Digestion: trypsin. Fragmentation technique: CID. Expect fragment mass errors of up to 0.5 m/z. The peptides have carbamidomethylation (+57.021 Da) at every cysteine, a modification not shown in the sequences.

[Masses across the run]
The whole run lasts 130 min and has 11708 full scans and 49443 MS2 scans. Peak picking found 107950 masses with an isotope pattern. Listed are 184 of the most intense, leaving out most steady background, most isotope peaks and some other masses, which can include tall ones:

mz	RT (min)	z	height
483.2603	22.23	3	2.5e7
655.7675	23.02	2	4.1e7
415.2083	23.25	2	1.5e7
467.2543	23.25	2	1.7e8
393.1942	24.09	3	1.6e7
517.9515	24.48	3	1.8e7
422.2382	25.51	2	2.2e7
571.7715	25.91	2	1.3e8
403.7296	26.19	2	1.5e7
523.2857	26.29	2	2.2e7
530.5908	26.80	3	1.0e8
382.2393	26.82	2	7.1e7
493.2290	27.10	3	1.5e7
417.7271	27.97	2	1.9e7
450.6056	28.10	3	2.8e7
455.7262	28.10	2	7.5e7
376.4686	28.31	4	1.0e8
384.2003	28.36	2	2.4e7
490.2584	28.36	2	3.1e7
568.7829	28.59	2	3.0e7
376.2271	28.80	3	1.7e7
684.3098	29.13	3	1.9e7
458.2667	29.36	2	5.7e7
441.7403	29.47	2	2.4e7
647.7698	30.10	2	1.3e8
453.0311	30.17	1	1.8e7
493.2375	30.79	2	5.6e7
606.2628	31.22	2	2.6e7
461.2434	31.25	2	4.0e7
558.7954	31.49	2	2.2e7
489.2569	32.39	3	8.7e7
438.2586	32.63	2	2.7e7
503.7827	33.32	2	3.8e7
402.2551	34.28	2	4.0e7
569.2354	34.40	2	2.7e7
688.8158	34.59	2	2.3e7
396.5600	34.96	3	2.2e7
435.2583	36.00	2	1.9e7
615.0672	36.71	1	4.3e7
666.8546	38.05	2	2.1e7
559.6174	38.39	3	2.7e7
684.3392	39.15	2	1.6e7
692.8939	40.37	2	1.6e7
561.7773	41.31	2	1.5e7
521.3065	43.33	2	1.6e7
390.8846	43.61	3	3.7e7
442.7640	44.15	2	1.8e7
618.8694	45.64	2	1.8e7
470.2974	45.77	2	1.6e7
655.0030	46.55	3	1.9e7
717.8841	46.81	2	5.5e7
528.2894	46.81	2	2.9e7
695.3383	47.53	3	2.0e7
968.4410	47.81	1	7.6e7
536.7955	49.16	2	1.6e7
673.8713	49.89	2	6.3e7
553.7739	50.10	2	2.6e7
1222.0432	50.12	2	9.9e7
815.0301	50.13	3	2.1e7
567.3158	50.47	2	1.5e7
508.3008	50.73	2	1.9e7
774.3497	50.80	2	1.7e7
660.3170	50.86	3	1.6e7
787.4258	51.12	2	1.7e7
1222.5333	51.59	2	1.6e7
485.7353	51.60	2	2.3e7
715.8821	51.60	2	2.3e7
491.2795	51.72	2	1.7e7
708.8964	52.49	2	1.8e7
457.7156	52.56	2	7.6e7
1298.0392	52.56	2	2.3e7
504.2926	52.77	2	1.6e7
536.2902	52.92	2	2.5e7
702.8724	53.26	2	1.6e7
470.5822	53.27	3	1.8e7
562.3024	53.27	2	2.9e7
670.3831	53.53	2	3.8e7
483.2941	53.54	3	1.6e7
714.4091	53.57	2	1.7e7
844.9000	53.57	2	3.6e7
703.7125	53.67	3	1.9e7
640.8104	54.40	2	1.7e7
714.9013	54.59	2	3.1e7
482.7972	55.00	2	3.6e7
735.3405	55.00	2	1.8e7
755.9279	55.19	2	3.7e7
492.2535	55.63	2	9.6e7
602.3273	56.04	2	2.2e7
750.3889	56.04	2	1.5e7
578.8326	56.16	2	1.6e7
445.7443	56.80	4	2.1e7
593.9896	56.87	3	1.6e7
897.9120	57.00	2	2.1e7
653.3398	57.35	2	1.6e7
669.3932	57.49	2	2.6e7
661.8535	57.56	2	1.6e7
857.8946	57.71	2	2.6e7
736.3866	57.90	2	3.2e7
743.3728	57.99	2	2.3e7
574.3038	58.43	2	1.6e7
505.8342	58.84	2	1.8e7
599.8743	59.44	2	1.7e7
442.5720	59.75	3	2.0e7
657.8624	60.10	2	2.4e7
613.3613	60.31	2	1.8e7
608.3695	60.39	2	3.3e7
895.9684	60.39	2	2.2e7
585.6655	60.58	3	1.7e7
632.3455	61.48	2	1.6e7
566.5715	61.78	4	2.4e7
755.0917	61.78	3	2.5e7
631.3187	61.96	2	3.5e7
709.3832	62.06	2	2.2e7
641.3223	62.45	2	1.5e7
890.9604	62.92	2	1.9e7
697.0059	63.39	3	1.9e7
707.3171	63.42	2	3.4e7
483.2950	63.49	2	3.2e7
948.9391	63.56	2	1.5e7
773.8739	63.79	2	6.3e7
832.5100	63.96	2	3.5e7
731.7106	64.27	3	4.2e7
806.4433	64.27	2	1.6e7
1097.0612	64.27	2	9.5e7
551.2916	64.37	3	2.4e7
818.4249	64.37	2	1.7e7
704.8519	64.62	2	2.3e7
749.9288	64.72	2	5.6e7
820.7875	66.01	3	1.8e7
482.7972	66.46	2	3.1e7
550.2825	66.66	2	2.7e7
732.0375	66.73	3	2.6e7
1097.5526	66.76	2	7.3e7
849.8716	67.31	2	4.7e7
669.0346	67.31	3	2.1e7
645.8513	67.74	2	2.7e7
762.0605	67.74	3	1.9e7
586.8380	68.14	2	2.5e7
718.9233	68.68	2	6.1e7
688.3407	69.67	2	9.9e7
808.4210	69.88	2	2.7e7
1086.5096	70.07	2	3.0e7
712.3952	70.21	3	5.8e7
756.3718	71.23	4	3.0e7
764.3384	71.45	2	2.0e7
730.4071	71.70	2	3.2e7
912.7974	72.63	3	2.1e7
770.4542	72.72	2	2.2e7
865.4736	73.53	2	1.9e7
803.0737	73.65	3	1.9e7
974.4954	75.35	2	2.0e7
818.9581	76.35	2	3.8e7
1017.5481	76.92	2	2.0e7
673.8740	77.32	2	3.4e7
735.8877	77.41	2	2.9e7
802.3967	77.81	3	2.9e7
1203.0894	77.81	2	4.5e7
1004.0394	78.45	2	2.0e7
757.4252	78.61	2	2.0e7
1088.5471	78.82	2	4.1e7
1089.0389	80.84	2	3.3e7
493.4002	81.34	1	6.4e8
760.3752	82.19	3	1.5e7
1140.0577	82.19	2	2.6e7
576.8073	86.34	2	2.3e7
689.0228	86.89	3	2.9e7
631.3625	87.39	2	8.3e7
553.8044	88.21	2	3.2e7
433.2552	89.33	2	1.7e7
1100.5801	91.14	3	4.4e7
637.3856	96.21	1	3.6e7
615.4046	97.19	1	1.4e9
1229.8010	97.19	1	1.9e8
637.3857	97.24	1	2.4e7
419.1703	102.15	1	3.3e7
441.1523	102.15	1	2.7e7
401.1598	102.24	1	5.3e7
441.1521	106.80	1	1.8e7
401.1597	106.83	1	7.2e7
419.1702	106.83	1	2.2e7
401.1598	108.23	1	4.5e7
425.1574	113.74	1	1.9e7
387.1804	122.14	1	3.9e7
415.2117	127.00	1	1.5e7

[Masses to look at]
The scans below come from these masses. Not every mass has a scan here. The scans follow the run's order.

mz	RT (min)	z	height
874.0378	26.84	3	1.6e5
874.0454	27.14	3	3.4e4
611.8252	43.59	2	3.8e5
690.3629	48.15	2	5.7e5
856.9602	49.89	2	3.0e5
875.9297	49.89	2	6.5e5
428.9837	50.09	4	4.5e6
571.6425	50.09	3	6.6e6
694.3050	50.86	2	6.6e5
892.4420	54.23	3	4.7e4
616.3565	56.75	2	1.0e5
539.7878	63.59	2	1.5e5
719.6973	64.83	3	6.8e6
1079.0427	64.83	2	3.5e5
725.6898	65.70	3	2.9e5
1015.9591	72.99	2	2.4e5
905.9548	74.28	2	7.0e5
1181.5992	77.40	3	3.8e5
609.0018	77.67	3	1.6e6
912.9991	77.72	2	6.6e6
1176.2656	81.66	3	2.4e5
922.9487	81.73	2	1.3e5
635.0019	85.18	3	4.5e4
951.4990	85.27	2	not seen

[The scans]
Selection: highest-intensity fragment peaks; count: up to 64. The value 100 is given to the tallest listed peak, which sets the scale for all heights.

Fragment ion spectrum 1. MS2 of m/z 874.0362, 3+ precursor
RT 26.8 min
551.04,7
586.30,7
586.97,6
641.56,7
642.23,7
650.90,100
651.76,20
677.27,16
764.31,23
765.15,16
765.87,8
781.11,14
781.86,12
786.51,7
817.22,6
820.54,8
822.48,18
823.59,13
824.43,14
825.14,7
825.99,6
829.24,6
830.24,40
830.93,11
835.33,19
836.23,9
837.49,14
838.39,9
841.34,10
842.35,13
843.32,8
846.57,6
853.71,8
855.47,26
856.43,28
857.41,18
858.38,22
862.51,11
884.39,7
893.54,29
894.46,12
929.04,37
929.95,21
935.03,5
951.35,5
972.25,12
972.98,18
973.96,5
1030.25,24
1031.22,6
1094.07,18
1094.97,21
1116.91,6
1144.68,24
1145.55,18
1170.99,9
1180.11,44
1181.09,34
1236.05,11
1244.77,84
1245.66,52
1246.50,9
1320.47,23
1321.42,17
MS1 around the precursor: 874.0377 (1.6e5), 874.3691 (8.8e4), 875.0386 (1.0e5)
Fragment assignments: 586.30: b12++, 650.90: b13++, 677.27: y7, 764.31: y8, 822.48: b16++, 830.24: b26+++, 835.33: y9, 836.23: y9 M+1, 841.34: b8, 884.39: b18-H2O++, 893.54: b18++, 929.04: b19++, 1030.25: b21++, 1094.07: b23++, 1144.68: b24++, 1170.99: b25-H2O++, 1180.11: b25++, 1244.77: b26++, 1320.47: y14, 1321.42: y14 M+1
Shortlist:
  KGDKPEGESGDAEPMDAAASN(deam)GATAEN (prob. 98%)

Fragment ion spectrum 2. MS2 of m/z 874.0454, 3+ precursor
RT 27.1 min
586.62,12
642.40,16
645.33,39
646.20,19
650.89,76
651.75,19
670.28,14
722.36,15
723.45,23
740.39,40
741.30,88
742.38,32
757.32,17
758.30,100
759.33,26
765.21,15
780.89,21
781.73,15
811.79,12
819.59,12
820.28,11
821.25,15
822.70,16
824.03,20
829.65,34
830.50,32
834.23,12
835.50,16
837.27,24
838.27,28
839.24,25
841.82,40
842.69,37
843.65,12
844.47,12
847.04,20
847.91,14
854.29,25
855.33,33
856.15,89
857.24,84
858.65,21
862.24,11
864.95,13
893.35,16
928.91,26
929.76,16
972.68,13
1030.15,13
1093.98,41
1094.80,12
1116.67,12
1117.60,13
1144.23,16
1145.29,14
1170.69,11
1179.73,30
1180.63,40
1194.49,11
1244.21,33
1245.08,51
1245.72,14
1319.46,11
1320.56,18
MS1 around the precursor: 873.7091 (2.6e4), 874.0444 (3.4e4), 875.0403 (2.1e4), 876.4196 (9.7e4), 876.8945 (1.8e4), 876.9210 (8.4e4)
Fragment assignments: 650.89: b13++, 765.21: b15++, 822.70: b16++, 835.50: y9, 893.35: b18++, 928.91: b19++, 972.68: b20++, 1030.15: b21++, 1093.98: b23++, 1320.56: y14
Shortlist:
  KGDKPEGESGDAEPMDAAASN(deam)GATAEN (prob. 30%)
  KGDKPEGESGDAEPMDAAASNGATAEN as its M+1 isotope (prob. 15%)
  something else (prob. 55%)
Deamidation and a 13C precursor both add about 1 Da.

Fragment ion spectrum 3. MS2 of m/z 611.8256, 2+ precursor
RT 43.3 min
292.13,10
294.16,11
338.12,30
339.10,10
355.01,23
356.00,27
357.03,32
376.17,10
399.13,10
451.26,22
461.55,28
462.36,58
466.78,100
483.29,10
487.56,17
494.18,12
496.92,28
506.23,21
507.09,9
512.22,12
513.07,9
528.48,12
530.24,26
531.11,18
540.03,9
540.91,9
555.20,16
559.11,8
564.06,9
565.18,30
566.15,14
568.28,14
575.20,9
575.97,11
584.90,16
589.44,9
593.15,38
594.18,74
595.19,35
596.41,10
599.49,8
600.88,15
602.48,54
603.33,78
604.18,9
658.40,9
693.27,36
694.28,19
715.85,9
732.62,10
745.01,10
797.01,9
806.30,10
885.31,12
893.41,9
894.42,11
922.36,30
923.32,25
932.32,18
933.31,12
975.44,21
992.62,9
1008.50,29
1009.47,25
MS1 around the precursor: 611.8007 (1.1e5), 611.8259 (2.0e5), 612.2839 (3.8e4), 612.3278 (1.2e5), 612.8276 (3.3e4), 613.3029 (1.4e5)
Fragment assignments: 338.12: y2, 399.13: b4-H2O, 451.26: y3, 512.22: b5-H2O, 530.24: b5, 555.20: y9++, 565.18: y4, 566.15: y4 M+1, 602.48: p-H2O++, 658.40: b6, 693.27: y5, 694.28: y5 M+1, 806.30: y6, 893.41: y7, 1008.50: y8
Shortlist:
  LTDSLQNIYR (prob. 99%)

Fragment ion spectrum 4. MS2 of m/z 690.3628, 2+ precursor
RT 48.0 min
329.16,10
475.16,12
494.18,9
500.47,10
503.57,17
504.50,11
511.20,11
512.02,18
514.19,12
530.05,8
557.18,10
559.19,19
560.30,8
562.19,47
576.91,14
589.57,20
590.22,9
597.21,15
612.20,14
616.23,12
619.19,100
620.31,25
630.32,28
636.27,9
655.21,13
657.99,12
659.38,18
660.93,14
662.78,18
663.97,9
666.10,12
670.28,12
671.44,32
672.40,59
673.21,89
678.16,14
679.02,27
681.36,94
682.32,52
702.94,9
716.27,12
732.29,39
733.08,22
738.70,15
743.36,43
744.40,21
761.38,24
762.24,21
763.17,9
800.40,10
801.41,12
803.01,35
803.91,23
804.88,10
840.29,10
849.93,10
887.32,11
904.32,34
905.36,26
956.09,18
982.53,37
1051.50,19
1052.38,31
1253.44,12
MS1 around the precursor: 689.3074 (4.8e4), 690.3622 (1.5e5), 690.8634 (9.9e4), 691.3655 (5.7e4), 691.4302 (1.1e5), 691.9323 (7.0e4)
Fragment assignments: 329.16: b4, 475.16: y5, 559.19: b6-H2O, 560.30: b6-H2O M+1, 562.19: y6, 619.19: y7, 620.31: y7 M+1, 630.32: b7-H2O, 681.36: p-H2O++, 732.29: y8, 743.36: b8-H2O, 744.40: b8-H2O M+1, 761.38: b8, 800.40: b9-H2O, 887.32: b10-H2O or y10-NH3, 904.32: y10, 1051.50: y11
Shortlist:
  AGTVFTALGSDGGVK (prob. 99%)

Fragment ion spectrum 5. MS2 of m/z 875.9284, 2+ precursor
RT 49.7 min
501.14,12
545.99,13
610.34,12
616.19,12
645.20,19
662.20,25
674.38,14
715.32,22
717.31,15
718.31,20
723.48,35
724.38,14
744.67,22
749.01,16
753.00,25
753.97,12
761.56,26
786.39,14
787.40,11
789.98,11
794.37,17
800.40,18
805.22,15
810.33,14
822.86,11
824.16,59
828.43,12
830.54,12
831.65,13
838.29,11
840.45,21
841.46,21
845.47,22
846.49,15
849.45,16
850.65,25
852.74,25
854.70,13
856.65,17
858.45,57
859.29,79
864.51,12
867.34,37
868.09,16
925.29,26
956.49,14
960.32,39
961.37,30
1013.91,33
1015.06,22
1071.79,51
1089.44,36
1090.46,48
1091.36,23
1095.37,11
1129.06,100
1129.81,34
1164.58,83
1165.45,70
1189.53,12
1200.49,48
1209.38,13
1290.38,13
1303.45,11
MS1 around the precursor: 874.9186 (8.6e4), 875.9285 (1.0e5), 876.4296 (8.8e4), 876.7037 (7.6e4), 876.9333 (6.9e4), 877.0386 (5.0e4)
Fragment assignments: 545.99: b5-NH3, 616.19: y5, 645.20: b6-NH3, 662.20: b6, 717.31: y6, 753.00: y13++, 845.47: y7, 846.49: y7 M+1, 960.32: y8, 961.37: y8 M+1, 1089.44: y9
Shortlist:
  FVSDNVEDQTEQVLK (prob. 90%)

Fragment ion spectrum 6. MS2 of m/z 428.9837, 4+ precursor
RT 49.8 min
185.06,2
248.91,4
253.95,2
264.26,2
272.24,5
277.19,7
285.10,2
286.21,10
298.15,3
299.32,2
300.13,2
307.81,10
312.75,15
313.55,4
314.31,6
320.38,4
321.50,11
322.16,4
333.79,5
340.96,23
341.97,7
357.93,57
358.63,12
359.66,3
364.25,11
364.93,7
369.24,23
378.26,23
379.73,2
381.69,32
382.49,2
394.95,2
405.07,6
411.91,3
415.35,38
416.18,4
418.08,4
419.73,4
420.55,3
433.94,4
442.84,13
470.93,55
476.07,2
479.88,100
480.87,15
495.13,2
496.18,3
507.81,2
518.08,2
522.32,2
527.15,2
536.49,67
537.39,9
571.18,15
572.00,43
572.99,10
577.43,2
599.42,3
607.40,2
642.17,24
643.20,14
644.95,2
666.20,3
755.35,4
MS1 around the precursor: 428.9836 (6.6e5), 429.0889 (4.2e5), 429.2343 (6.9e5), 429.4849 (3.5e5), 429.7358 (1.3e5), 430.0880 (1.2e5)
Fragment assignments: 285.10: b2, 286.21: b6++, 321.50: b7++, 357.93: y9+++, 369.24: b8-H2O++, 378.26: b8++, 381.69: y10+++, 415.35: y7++, 442.84: b9++ or b4, 479.88: y8++, 496.18: y4, 536.49: y9++, 571.18: b6, 572.00: y10++, 607.40: y11++, 642.17: b7, 666.20: y6, 755.35: b8
Shortlist:
  FHGTGAAIEYAVVHLK (prob. 99%)

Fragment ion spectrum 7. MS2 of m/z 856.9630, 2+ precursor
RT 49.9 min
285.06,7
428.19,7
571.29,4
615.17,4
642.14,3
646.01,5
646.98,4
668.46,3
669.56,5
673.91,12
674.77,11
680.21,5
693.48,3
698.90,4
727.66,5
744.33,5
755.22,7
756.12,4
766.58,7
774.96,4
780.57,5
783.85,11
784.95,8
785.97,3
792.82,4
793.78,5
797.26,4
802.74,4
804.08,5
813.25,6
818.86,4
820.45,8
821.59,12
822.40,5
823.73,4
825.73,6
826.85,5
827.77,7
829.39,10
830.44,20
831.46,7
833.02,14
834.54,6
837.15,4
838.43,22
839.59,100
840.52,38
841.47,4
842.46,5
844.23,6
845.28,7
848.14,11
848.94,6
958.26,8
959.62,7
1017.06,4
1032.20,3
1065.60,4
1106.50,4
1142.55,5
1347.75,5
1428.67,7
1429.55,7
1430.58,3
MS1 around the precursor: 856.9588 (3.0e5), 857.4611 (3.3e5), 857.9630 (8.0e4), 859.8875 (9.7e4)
Same neutral mass as scan 6, in a different charge state and at about the same time. The peaks in common include scan 6's b2, b6, b7 and b8.
Fragment assignments: 285.06: b2, 571.29: b6, 642.14: b7, 755.22: b8, 783.85: b15++ or y15++, 829.39: y7, 848.14: p-H2O++, 958.26: y8, 1142.55: y10, 1428.67: y14, 1429.55: y14 M+1
Shortlist:
  FHGTGAAIEYAVVHLK (prob. 90%)

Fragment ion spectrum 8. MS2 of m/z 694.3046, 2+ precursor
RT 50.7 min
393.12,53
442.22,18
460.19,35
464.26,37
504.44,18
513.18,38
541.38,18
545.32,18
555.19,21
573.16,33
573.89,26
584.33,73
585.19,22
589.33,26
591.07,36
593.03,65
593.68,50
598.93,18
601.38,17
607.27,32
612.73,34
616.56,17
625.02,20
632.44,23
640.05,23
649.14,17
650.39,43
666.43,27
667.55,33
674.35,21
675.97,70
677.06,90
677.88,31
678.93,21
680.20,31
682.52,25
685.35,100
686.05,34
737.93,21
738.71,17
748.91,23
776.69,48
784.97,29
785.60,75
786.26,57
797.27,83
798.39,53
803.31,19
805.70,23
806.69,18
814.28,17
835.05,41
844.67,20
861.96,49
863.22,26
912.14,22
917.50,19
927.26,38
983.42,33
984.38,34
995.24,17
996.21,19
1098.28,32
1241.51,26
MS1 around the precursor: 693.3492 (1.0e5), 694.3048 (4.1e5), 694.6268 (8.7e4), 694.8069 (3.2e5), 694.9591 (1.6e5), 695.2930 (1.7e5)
Fragment assignments: 393.12: y3, 464.26: y4, 591.07: b6, 593.68: y11++, 650.39: y6, 685.35: p-H2O++, 797.27: y7, 798.39: y7 M+1, 983.42: y9, 995.24: b10, 1098.28: y10, 1241.51: b12
Shortlist:
  DSSDGEFDAAFVK (prob. 99%)

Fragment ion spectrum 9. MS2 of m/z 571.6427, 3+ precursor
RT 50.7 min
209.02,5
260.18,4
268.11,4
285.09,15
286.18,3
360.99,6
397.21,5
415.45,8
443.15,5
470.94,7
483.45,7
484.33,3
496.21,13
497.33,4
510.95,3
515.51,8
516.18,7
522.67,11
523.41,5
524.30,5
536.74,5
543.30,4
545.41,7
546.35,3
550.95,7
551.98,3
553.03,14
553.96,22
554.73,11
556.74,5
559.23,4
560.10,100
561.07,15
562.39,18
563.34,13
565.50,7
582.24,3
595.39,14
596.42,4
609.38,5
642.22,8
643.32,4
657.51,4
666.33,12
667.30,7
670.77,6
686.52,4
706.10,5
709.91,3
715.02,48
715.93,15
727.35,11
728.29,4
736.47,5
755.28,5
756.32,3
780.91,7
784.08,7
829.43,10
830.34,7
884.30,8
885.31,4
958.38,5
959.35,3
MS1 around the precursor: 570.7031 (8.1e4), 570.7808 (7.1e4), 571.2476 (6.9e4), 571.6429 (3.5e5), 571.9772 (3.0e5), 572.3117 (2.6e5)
Same neutral mass as scan 6, at another charge. The peaks in common include scan 6's b2, b7, b8, y4, y6 and y7++.
Fragment assignments: 260.18: y2, 285.09: b2, 397.21: y3, 415.45: y7++, 443.15: b4, 496.21: y4, 497.33: y4 M+1, 522.67: y15+++, 560.10: b11++, 595.39: y5, 596.42: y5 M+1, 609.38: b12++, 642.22: b7, 643.32: b7 M+1, 666.33: y6, 667.30: y6 M+1, 715.02: y14++, 727.35: b14++, 755.28: b8, 756.32: b8 M+1, 829.43: y7, 884.30: b9, 885.31: b9 M+1, 958.38: y8, 959.35: y8 M+1
Shortlist:
  FHGTGAAIEYAVVHLK (prob. 99%)

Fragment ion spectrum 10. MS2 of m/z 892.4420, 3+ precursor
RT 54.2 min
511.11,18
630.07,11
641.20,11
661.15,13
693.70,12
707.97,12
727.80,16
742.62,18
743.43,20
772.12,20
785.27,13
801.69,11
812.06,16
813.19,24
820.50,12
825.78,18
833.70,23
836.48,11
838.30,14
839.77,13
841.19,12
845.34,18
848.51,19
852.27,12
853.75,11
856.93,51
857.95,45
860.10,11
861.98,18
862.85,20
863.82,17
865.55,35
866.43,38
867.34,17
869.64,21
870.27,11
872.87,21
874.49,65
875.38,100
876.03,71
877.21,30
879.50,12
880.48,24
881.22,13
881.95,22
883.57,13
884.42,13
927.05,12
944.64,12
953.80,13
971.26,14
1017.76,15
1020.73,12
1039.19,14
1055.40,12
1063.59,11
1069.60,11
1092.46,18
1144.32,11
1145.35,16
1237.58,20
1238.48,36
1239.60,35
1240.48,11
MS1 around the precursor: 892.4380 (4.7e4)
Fragment assignments: none made
Shortlist: unidentified

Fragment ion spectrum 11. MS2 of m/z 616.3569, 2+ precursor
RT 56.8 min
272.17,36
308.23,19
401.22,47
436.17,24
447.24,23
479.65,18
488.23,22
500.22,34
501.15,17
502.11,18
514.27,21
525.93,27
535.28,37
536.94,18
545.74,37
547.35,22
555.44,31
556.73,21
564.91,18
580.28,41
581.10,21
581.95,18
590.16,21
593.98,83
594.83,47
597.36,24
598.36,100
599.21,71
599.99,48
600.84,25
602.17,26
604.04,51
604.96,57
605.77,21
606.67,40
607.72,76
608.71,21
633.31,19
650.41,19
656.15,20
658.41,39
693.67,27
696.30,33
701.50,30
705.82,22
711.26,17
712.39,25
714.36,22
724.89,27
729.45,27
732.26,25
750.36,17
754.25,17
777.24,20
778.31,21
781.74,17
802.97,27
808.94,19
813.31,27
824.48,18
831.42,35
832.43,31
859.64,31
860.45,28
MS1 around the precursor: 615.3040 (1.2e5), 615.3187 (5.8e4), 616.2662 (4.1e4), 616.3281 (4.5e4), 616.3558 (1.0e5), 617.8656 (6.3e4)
Fragment assignments: 272.17: y2, 401.22: y3, 500.22: y4, 633.31: b6, 712.39: y6, 714.36: b7-H2O, 831.42: b8, 859.64: y7
Shortlist:
  VSSVFLVVEPR (prob. 99%)

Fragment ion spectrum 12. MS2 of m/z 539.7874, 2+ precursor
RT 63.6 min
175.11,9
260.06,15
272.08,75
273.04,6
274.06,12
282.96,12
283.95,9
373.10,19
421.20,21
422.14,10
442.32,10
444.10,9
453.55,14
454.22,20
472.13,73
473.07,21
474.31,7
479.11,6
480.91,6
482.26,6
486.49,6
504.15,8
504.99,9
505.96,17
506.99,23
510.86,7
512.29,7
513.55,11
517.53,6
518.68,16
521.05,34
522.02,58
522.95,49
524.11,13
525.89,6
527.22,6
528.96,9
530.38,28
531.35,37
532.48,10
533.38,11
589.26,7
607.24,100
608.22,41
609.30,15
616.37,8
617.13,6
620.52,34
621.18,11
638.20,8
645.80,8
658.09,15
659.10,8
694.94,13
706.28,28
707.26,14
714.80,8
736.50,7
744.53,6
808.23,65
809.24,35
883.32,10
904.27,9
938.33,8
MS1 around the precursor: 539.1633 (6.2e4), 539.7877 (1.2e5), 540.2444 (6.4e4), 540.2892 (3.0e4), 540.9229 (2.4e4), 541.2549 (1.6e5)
Fragment assignments: 175.11: y1, 260.06: b3, 274.06: y2, 373.10: b4, 421.20: y3, 454.22: b5-H2O, 472.13: b5, 473.07: b5 M+1, 589.26: y4-H2O, 607.24: y4, 608.22: y4 M+1, 658.09: b6, 659.10: b6 M+1, 706.28: y5, 707.26: y5 M+1, 904.27: b8
Shortlist:
  SGDLVWFVR (prob. 99%)

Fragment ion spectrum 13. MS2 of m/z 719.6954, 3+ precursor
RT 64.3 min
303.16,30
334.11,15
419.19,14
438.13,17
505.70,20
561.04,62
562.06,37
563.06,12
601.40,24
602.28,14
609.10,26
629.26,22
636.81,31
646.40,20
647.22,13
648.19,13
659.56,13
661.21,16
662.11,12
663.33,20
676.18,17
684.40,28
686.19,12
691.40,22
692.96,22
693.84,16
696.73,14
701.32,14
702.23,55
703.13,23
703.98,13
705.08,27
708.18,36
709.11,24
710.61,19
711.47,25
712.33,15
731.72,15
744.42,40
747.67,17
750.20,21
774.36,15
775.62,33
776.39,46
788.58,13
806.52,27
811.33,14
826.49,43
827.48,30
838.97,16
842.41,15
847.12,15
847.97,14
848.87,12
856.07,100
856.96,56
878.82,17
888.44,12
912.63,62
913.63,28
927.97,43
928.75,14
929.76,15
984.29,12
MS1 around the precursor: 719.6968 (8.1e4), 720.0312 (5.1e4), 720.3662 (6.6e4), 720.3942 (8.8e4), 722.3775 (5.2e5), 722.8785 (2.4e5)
Fragment assignments: 303.16: y2, 334.11: b3, 561.04: y10++, 661.21: y6, 747.67: y14++, 774.36: y7, 776.39: y15++, 856.07: y16++, 912.63: y17++, 927.97: b18++
Shortlist:
  YGLLCGSDGLPHLIVSGDQR (prob. 99%)

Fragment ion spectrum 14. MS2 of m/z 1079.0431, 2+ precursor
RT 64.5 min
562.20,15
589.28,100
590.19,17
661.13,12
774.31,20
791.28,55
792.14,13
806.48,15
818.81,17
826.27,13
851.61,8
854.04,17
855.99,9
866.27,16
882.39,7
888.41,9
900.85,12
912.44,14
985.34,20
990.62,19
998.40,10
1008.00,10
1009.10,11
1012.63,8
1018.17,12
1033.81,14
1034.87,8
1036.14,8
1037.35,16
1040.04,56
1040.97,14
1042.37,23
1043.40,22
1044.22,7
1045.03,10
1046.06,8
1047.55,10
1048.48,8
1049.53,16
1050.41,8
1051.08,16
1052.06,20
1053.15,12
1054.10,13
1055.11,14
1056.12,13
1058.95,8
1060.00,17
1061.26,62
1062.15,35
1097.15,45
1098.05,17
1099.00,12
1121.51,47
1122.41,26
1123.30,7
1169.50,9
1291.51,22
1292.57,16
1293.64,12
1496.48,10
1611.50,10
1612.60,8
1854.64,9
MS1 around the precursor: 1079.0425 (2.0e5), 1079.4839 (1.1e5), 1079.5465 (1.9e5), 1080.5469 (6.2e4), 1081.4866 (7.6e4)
The same neutral mass as scan 13, in a different charge state and at about the same time. The peaks in common include that scan's y6, y7, y16++ and y17++.
Fragment assignments: 562.20: y5, 589.28: b5-H2O, 590.19: b5-H2O M+1, 661.13: y6, 774.31: y7, 855.99: y16++, 866.27: b8, 912.44: y17++, 1121.51: y10, 1122.41: y10 M+1, 1291.51: y12, 1292.57: y12 M+1, 1496.48: b14, 1854.64: b18
Shortlist:
  YGLLCGSDGLPHLIVSGDQR (prob. 90%)

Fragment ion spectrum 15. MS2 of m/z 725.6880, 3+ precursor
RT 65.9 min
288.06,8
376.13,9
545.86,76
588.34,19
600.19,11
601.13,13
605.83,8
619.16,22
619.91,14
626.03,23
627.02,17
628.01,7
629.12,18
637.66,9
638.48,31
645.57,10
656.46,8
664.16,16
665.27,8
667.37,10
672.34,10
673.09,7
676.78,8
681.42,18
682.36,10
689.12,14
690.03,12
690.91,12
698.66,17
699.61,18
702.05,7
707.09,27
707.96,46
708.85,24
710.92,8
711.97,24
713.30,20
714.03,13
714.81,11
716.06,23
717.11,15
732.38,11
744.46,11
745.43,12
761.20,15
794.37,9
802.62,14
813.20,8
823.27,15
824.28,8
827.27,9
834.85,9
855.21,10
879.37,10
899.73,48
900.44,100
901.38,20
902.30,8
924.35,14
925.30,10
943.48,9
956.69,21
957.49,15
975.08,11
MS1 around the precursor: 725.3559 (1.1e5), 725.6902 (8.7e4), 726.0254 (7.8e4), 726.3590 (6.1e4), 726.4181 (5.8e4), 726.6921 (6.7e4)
Fragment assignments: none made
Shortlist: unidentified

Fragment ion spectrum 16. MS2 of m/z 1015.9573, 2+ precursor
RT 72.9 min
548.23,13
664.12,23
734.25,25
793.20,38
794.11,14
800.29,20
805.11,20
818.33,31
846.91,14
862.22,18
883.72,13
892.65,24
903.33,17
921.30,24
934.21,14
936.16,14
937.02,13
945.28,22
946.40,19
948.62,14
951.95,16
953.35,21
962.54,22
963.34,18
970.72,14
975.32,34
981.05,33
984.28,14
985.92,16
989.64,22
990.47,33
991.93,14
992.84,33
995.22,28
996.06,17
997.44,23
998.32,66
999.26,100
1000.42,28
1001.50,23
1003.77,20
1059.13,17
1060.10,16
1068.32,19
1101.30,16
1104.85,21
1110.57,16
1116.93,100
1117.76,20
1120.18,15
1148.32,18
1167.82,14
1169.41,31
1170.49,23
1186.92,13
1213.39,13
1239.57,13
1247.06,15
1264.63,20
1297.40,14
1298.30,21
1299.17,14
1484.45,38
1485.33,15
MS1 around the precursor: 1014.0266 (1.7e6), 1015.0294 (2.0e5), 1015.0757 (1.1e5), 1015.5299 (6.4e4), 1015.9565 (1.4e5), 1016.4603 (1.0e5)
Fragment assignments: 548.23: b5, 664.12: y6, 734.25: b6, 793.20: y7, 794.11: y7 M+1, 862.22: b7, 903.33: y8-H2O, 921.30: y8, 945.28: b8-H2O, 1068.32: y9, 1110.57: b9, 1169.41: y10, 1170.49: y10 M+1, 1297.40: y11
Shortlist:
  ATDFIWQTFQETSDADR (prob. 90%)

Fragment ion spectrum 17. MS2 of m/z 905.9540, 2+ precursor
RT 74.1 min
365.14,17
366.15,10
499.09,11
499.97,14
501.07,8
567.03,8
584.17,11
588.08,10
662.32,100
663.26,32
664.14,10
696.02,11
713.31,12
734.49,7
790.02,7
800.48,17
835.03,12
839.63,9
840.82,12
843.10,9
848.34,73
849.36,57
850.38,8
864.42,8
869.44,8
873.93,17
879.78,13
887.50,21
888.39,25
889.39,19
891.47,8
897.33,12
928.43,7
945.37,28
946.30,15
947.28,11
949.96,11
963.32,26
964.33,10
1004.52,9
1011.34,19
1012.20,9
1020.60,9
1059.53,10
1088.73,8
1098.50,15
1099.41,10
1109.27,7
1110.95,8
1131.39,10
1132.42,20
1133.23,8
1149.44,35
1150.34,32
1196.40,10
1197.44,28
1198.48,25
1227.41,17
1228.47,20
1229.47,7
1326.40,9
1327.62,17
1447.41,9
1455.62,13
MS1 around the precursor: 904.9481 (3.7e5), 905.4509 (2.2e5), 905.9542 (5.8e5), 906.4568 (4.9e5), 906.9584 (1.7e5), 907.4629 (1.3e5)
Fragment assignments: 365.14: y3, 584.17: b6, 662.32: y6, 663.26: y6 M+1, 713.31: b7, 835.03: y14++, 848.34: y7, 945.37: b9-H2O, 963.32: b9, 964.33: b9 M+1, 1011.34: y8, 1012.20: y8 M+1, 1098.50: y9, 1099.41: y9 M+1, 1131.39: b10-H2O, 1132.42: b10-NH3, 1133.23: b10-NH3 M+1, 1149.44: b10, 1150.34: b10 M+1, 1227.41: y10, 1228.47: b11-H2O, 1455.62: y12
Shortlist:
  AANVEVESYWPSLFAK (prob. 99%)

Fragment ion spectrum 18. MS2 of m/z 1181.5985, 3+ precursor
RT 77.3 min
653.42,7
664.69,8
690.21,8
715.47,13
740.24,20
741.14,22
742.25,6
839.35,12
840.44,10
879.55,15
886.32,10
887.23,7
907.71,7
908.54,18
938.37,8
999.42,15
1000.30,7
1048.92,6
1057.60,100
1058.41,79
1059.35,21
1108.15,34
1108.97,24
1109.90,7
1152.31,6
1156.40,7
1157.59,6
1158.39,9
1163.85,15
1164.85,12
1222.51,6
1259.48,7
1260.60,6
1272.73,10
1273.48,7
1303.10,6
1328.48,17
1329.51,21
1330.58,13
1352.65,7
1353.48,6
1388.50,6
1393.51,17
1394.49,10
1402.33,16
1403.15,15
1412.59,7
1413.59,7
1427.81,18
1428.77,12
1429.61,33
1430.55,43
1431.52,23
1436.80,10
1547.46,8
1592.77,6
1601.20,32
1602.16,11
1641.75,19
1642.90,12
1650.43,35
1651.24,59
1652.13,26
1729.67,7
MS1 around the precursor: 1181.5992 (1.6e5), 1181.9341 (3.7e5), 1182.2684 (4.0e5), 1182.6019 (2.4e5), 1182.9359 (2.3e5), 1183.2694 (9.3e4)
Fragment assignments: 653.42: y5, 664.69: b12++, 690.21: b6, 715.47: b13++, 740.24: y6, 839.35: y7, 879.55: y15++, 886.32: b8, 887.23: b8 M+1, 907.71: y16++, 938.37: y8, 999.42: b9, 1000.30: b9 M+1, 1057.60: y19++, 1108.15: y20++, 1222.51: y22++, 1259.48: y11, 1260.60: y11 M+1, 1272.73: y23++, 1303.10: b24++, 1328.48: b12, 1329.51: y24++, 1352.65: b25++, 1393.51: b26-NH3++ or b26-H2O++, 1402.33: b26++, 1412.59: b13-NH3, 1413.59: b13-NH3 M+1, 1429.61: b13, 1436.80: b27-H2O++, 1547.46: y13, 1601.20: b29++, 1650.43: b30++, 1651.24: y30++
Shortlist:
  KIEM(ox)TAPVITEVTPSDGPLCQSSFVVSFYVPK (prob. 99%)

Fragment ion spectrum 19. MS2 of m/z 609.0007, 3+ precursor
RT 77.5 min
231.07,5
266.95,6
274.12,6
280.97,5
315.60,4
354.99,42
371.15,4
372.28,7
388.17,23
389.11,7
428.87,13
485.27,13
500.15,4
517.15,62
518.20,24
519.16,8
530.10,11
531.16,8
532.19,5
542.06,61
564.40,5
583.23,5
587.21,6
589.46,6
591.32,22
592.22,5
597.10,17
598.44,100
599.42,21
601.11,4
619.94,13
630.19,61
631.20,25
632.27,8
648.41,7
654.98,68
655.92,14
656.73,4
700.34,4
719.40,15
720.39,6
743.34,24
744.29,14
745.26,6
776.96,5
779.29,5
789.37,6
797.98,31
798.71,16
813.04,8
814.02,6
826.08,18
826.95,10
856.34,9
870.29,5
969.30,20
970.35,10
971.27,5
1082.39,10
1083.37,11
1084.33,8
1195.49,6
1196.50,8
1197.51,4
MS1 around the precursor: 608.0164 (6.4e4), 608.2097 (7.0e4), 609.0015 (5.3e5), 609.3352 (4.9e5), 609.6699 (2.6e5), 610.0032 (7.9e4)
Fragment assignments: 231.07: b2, 315.60: y5++, 371.15: y3-NH3, 372.28: y6++, 388.17: y3, 428.87: y7++, 485.27: b10++, 500.15: y4-NH3, 517.15: y4, 518.20: y4 M+1, 530.10: b5, 542.06: b11++, 591.32: y11-NH3++ or y11-H2O++, 598.44: b12++, 630.19: y5, 631.20: y5 M+1, 648.41: y12++, 654.98: b13++, 719.40: b14++, 743.34: y6, 744.29: y6 M+1, 797.98: y15++, 826.08: b16++, 856.34: y7, 870.29: b9, 969.30: b10, 970.35: b10 M+1, 1082.39: b11, 1195.49: b12
Shortlist:
  MVADLPEGGVLLLENVR (prob. 99%)

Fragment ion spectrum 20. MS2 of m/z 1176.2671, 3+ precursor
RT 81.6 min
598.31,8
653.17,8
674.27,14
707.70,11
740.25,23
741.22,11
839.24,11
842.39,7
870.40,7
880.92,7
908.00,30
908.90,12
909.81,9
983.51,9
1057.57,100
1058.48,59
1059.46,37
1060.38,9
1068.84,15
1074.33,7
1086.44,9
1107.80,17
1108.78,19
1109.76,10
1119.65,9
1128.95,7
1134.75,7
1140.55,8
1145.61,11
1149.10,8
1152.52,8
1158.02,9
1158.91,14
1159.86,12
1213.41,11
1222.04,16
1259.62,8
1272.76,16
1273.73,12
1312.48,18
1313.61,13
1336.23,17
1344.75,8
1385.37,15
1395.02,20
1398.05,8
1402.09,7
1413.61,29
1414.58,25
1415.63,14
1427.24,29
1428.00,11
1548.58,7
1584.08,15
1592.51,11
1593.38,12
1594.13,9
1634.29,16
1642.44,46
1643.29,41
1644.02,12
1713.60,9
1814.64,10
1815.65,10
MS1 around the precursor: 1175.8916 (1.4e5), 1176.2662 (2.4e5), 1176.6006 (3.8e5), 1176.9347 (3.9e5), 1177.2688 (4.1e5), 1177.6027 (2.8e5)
Compared with scan 18, the neutral mass is about 15.99 Da lighter. Recurring here: scan 18's y5, y6, y7, y11, y16++, y19++, y20++ and y23++. Shifted by that mass: scan 18's b6 to 674.27, b8 to 870.40, b9 to 983.51, b12 to 1312.48, b13 to 1413.61.
Fragment assignments: 653.17: y5, 674.27: b6, 740.25: y6, 741.22: y6 M+1, 839.24: y7, 842.39: a8, 870.40: b8, 908.00: y16++, 983.51: b9, 1057.57: y19++, 1107.80: y20++, 1134.75: b21++, 1158.02: y21++, 1222.04: y22++ or b23++, 1259.62: y11, 1272.76: y23++, 1312.48: b12, 1313.61: b12 M+1, 1344.75: b25++, 1413.61: b13, 1414.58: b13 M+1, 1427.24: y26++, 1592.51: b29++, 1642.44: b30++, 1814.64: y16, 1815.65: y16 M+1
Shortlist:
  KIEMTAPVITEVTPSDGPLCQSSFVVSFYVPK (prob. 90%)

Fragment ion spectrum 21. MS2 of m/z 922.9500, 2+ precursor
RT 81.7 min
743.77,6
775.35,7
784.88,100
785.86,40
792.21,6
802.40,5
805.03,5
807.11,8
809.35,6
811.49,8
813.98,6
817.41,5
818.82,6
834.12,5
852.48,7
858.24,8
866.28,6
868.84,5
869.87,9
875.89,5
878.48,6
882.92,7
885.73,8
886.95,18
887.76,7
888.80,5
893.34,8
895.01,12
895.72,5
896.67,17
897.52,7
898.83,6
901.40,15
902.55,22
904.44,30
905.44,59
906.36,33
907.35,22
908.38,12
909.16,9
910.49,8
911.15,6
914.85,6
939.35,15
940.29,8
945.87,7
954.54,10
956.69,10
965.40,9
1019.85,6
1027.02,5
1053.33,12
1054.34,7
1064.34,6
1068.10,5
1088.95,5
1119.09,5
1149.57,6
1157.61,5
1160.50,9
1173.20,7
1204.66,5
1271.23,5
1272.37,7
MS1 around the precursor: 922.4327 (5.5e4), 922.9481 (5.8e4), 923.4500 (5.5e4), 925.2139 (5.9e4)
Fragment assignments: 784.88: y14++, 809.35: y7, 906.36: y8, 907.35: y8 M+1, 939.35: b8, 940.29: b8 M+1, 1053.33: y9, 1054.34: y9 M+1
Shortlist:
  YIPSLSMFPTFDVGDR (prob. 30%)
  something else (prob. 70%)

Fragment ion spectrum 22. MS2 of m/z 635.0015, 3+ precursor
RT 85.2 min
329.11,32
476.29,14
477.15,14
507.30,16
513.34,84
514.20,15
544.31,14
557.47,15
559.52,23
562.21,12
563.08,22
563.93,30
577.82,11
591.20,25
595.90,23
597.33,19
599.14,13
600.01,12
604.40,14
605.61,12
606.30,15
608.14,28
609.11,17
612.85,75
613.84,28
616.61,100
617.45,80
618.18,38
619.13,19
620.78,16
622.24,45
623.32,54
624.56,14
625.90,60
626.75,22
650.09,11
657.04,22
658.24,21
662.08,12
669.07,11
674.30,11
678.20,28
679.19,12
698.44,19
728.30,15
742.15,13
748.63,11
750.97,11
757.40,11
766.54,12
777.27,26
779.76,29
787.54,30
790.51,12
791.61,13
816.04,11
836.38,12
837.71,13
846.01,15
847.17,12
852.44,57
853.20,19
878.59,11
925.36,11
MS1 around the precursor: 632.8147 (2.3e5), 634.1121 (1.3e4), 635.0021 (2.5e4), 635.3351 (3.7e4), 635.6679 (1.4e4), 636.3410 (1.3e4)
Fragment assignments: 329.11: y3, 476.29: y4, 591.20: y5, 612.85: b11++, 678.20: y6, 679.19: y6 M+1, 777.27: y7, 787.54: b14++, 816.04: b15++
Shortlist:
  VLDELEEALLVSDFGPR as its M+1 isotope (prob. 65%)
  something else (prob. 35%)

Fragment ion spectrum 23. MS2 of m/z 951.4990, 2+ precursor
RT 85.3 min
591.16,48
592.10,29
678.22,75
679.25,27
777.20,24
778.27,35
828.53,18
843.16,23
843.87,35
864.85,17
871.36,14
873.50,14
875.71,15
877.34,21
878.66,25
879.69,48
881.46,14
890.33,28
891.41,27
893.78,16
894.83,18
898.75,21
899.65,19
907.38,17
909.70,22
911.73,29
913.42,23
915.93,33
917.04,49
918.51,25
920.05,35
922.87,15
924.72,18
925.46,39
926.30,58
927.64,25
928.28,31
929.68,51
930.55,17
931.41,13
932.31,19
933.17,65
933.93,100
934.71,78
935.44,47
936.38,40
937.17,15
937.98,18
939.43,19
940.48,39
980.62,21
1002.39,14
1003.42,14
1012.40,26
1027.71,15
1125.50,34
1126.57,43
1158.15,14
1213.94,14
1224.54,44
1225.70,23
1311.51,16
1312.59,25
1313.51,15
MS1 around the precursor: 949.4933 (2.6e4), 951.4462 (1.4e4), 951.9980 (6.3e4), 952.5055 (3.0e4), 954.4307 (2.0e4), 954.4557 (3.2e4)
Fragment assignments: 591.16: y5, 678.22: y6, 679.25: y6 M+1, 777.20: y7, 871.36: a8, 890.33: y8, 1003.42: y9, 1012.40: b9, 1125.50: b10, 1224.54: b11, 1225.70: b11 M+1, 1311.51: b12
Shortlist:
  VLDELEEALLVSDFGPR (prob. 90%)

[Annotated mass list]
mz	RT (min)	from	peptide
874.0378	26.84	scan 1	KGDKPEGESGDAEPMDAAASN(deam)GATAEN
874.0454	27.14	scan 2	KGDKPEGESGDAEPMDAAASN(deam)GATAEN (only a guess)
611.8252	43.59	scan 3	LTDSLQNIYR
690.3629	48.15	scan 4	AGTVFTALGSDGGVK
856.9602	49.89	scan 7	FHGTGAAIEYAVVHLK
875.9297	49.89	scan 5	FVSDNVEDQTEQVLK
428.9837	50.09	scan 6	FHGTGAAIEYAVVHLK
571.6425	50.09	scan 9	FHGTGAAIEYAVVHLK
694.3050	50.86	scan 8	DSSDGEFDAAFVK
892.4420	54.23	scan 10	no label
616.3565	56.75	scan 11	VSSVFLVVEPR
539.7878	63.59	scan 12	SGDLVWFVR
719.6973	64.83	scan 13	YGLLCGSDGLPHLIVSGDQR
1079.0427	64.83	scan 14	YGLLCGSDGLPHLIVSGDQR
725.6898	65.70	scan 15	no label
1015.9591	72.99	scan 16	ATDFIWQTFQETSDADR
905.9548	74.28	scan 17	AANVEVESYWPSLFAK
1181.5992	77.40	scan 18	KIEM(ox)TAPVITEVTPSDGPLCQSSFVVSFYVPK
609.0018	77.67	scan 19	MVADLPEGGVLLLENVR
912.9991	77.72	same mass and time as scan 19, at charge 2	MVADLPEGGVLLLENVR
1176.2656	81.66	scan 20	KIEMTAPVITEVTPSDGPLCQSSFVVSFYVPK
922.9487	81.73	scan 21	YIPSLSMFPTFDVGDR (only a guess)
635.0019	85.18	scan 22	VLDELEEALLVSDFGPR as its M+1 isotope (uncertain)
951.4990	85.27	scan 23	VLDELEEALLVSDFGPR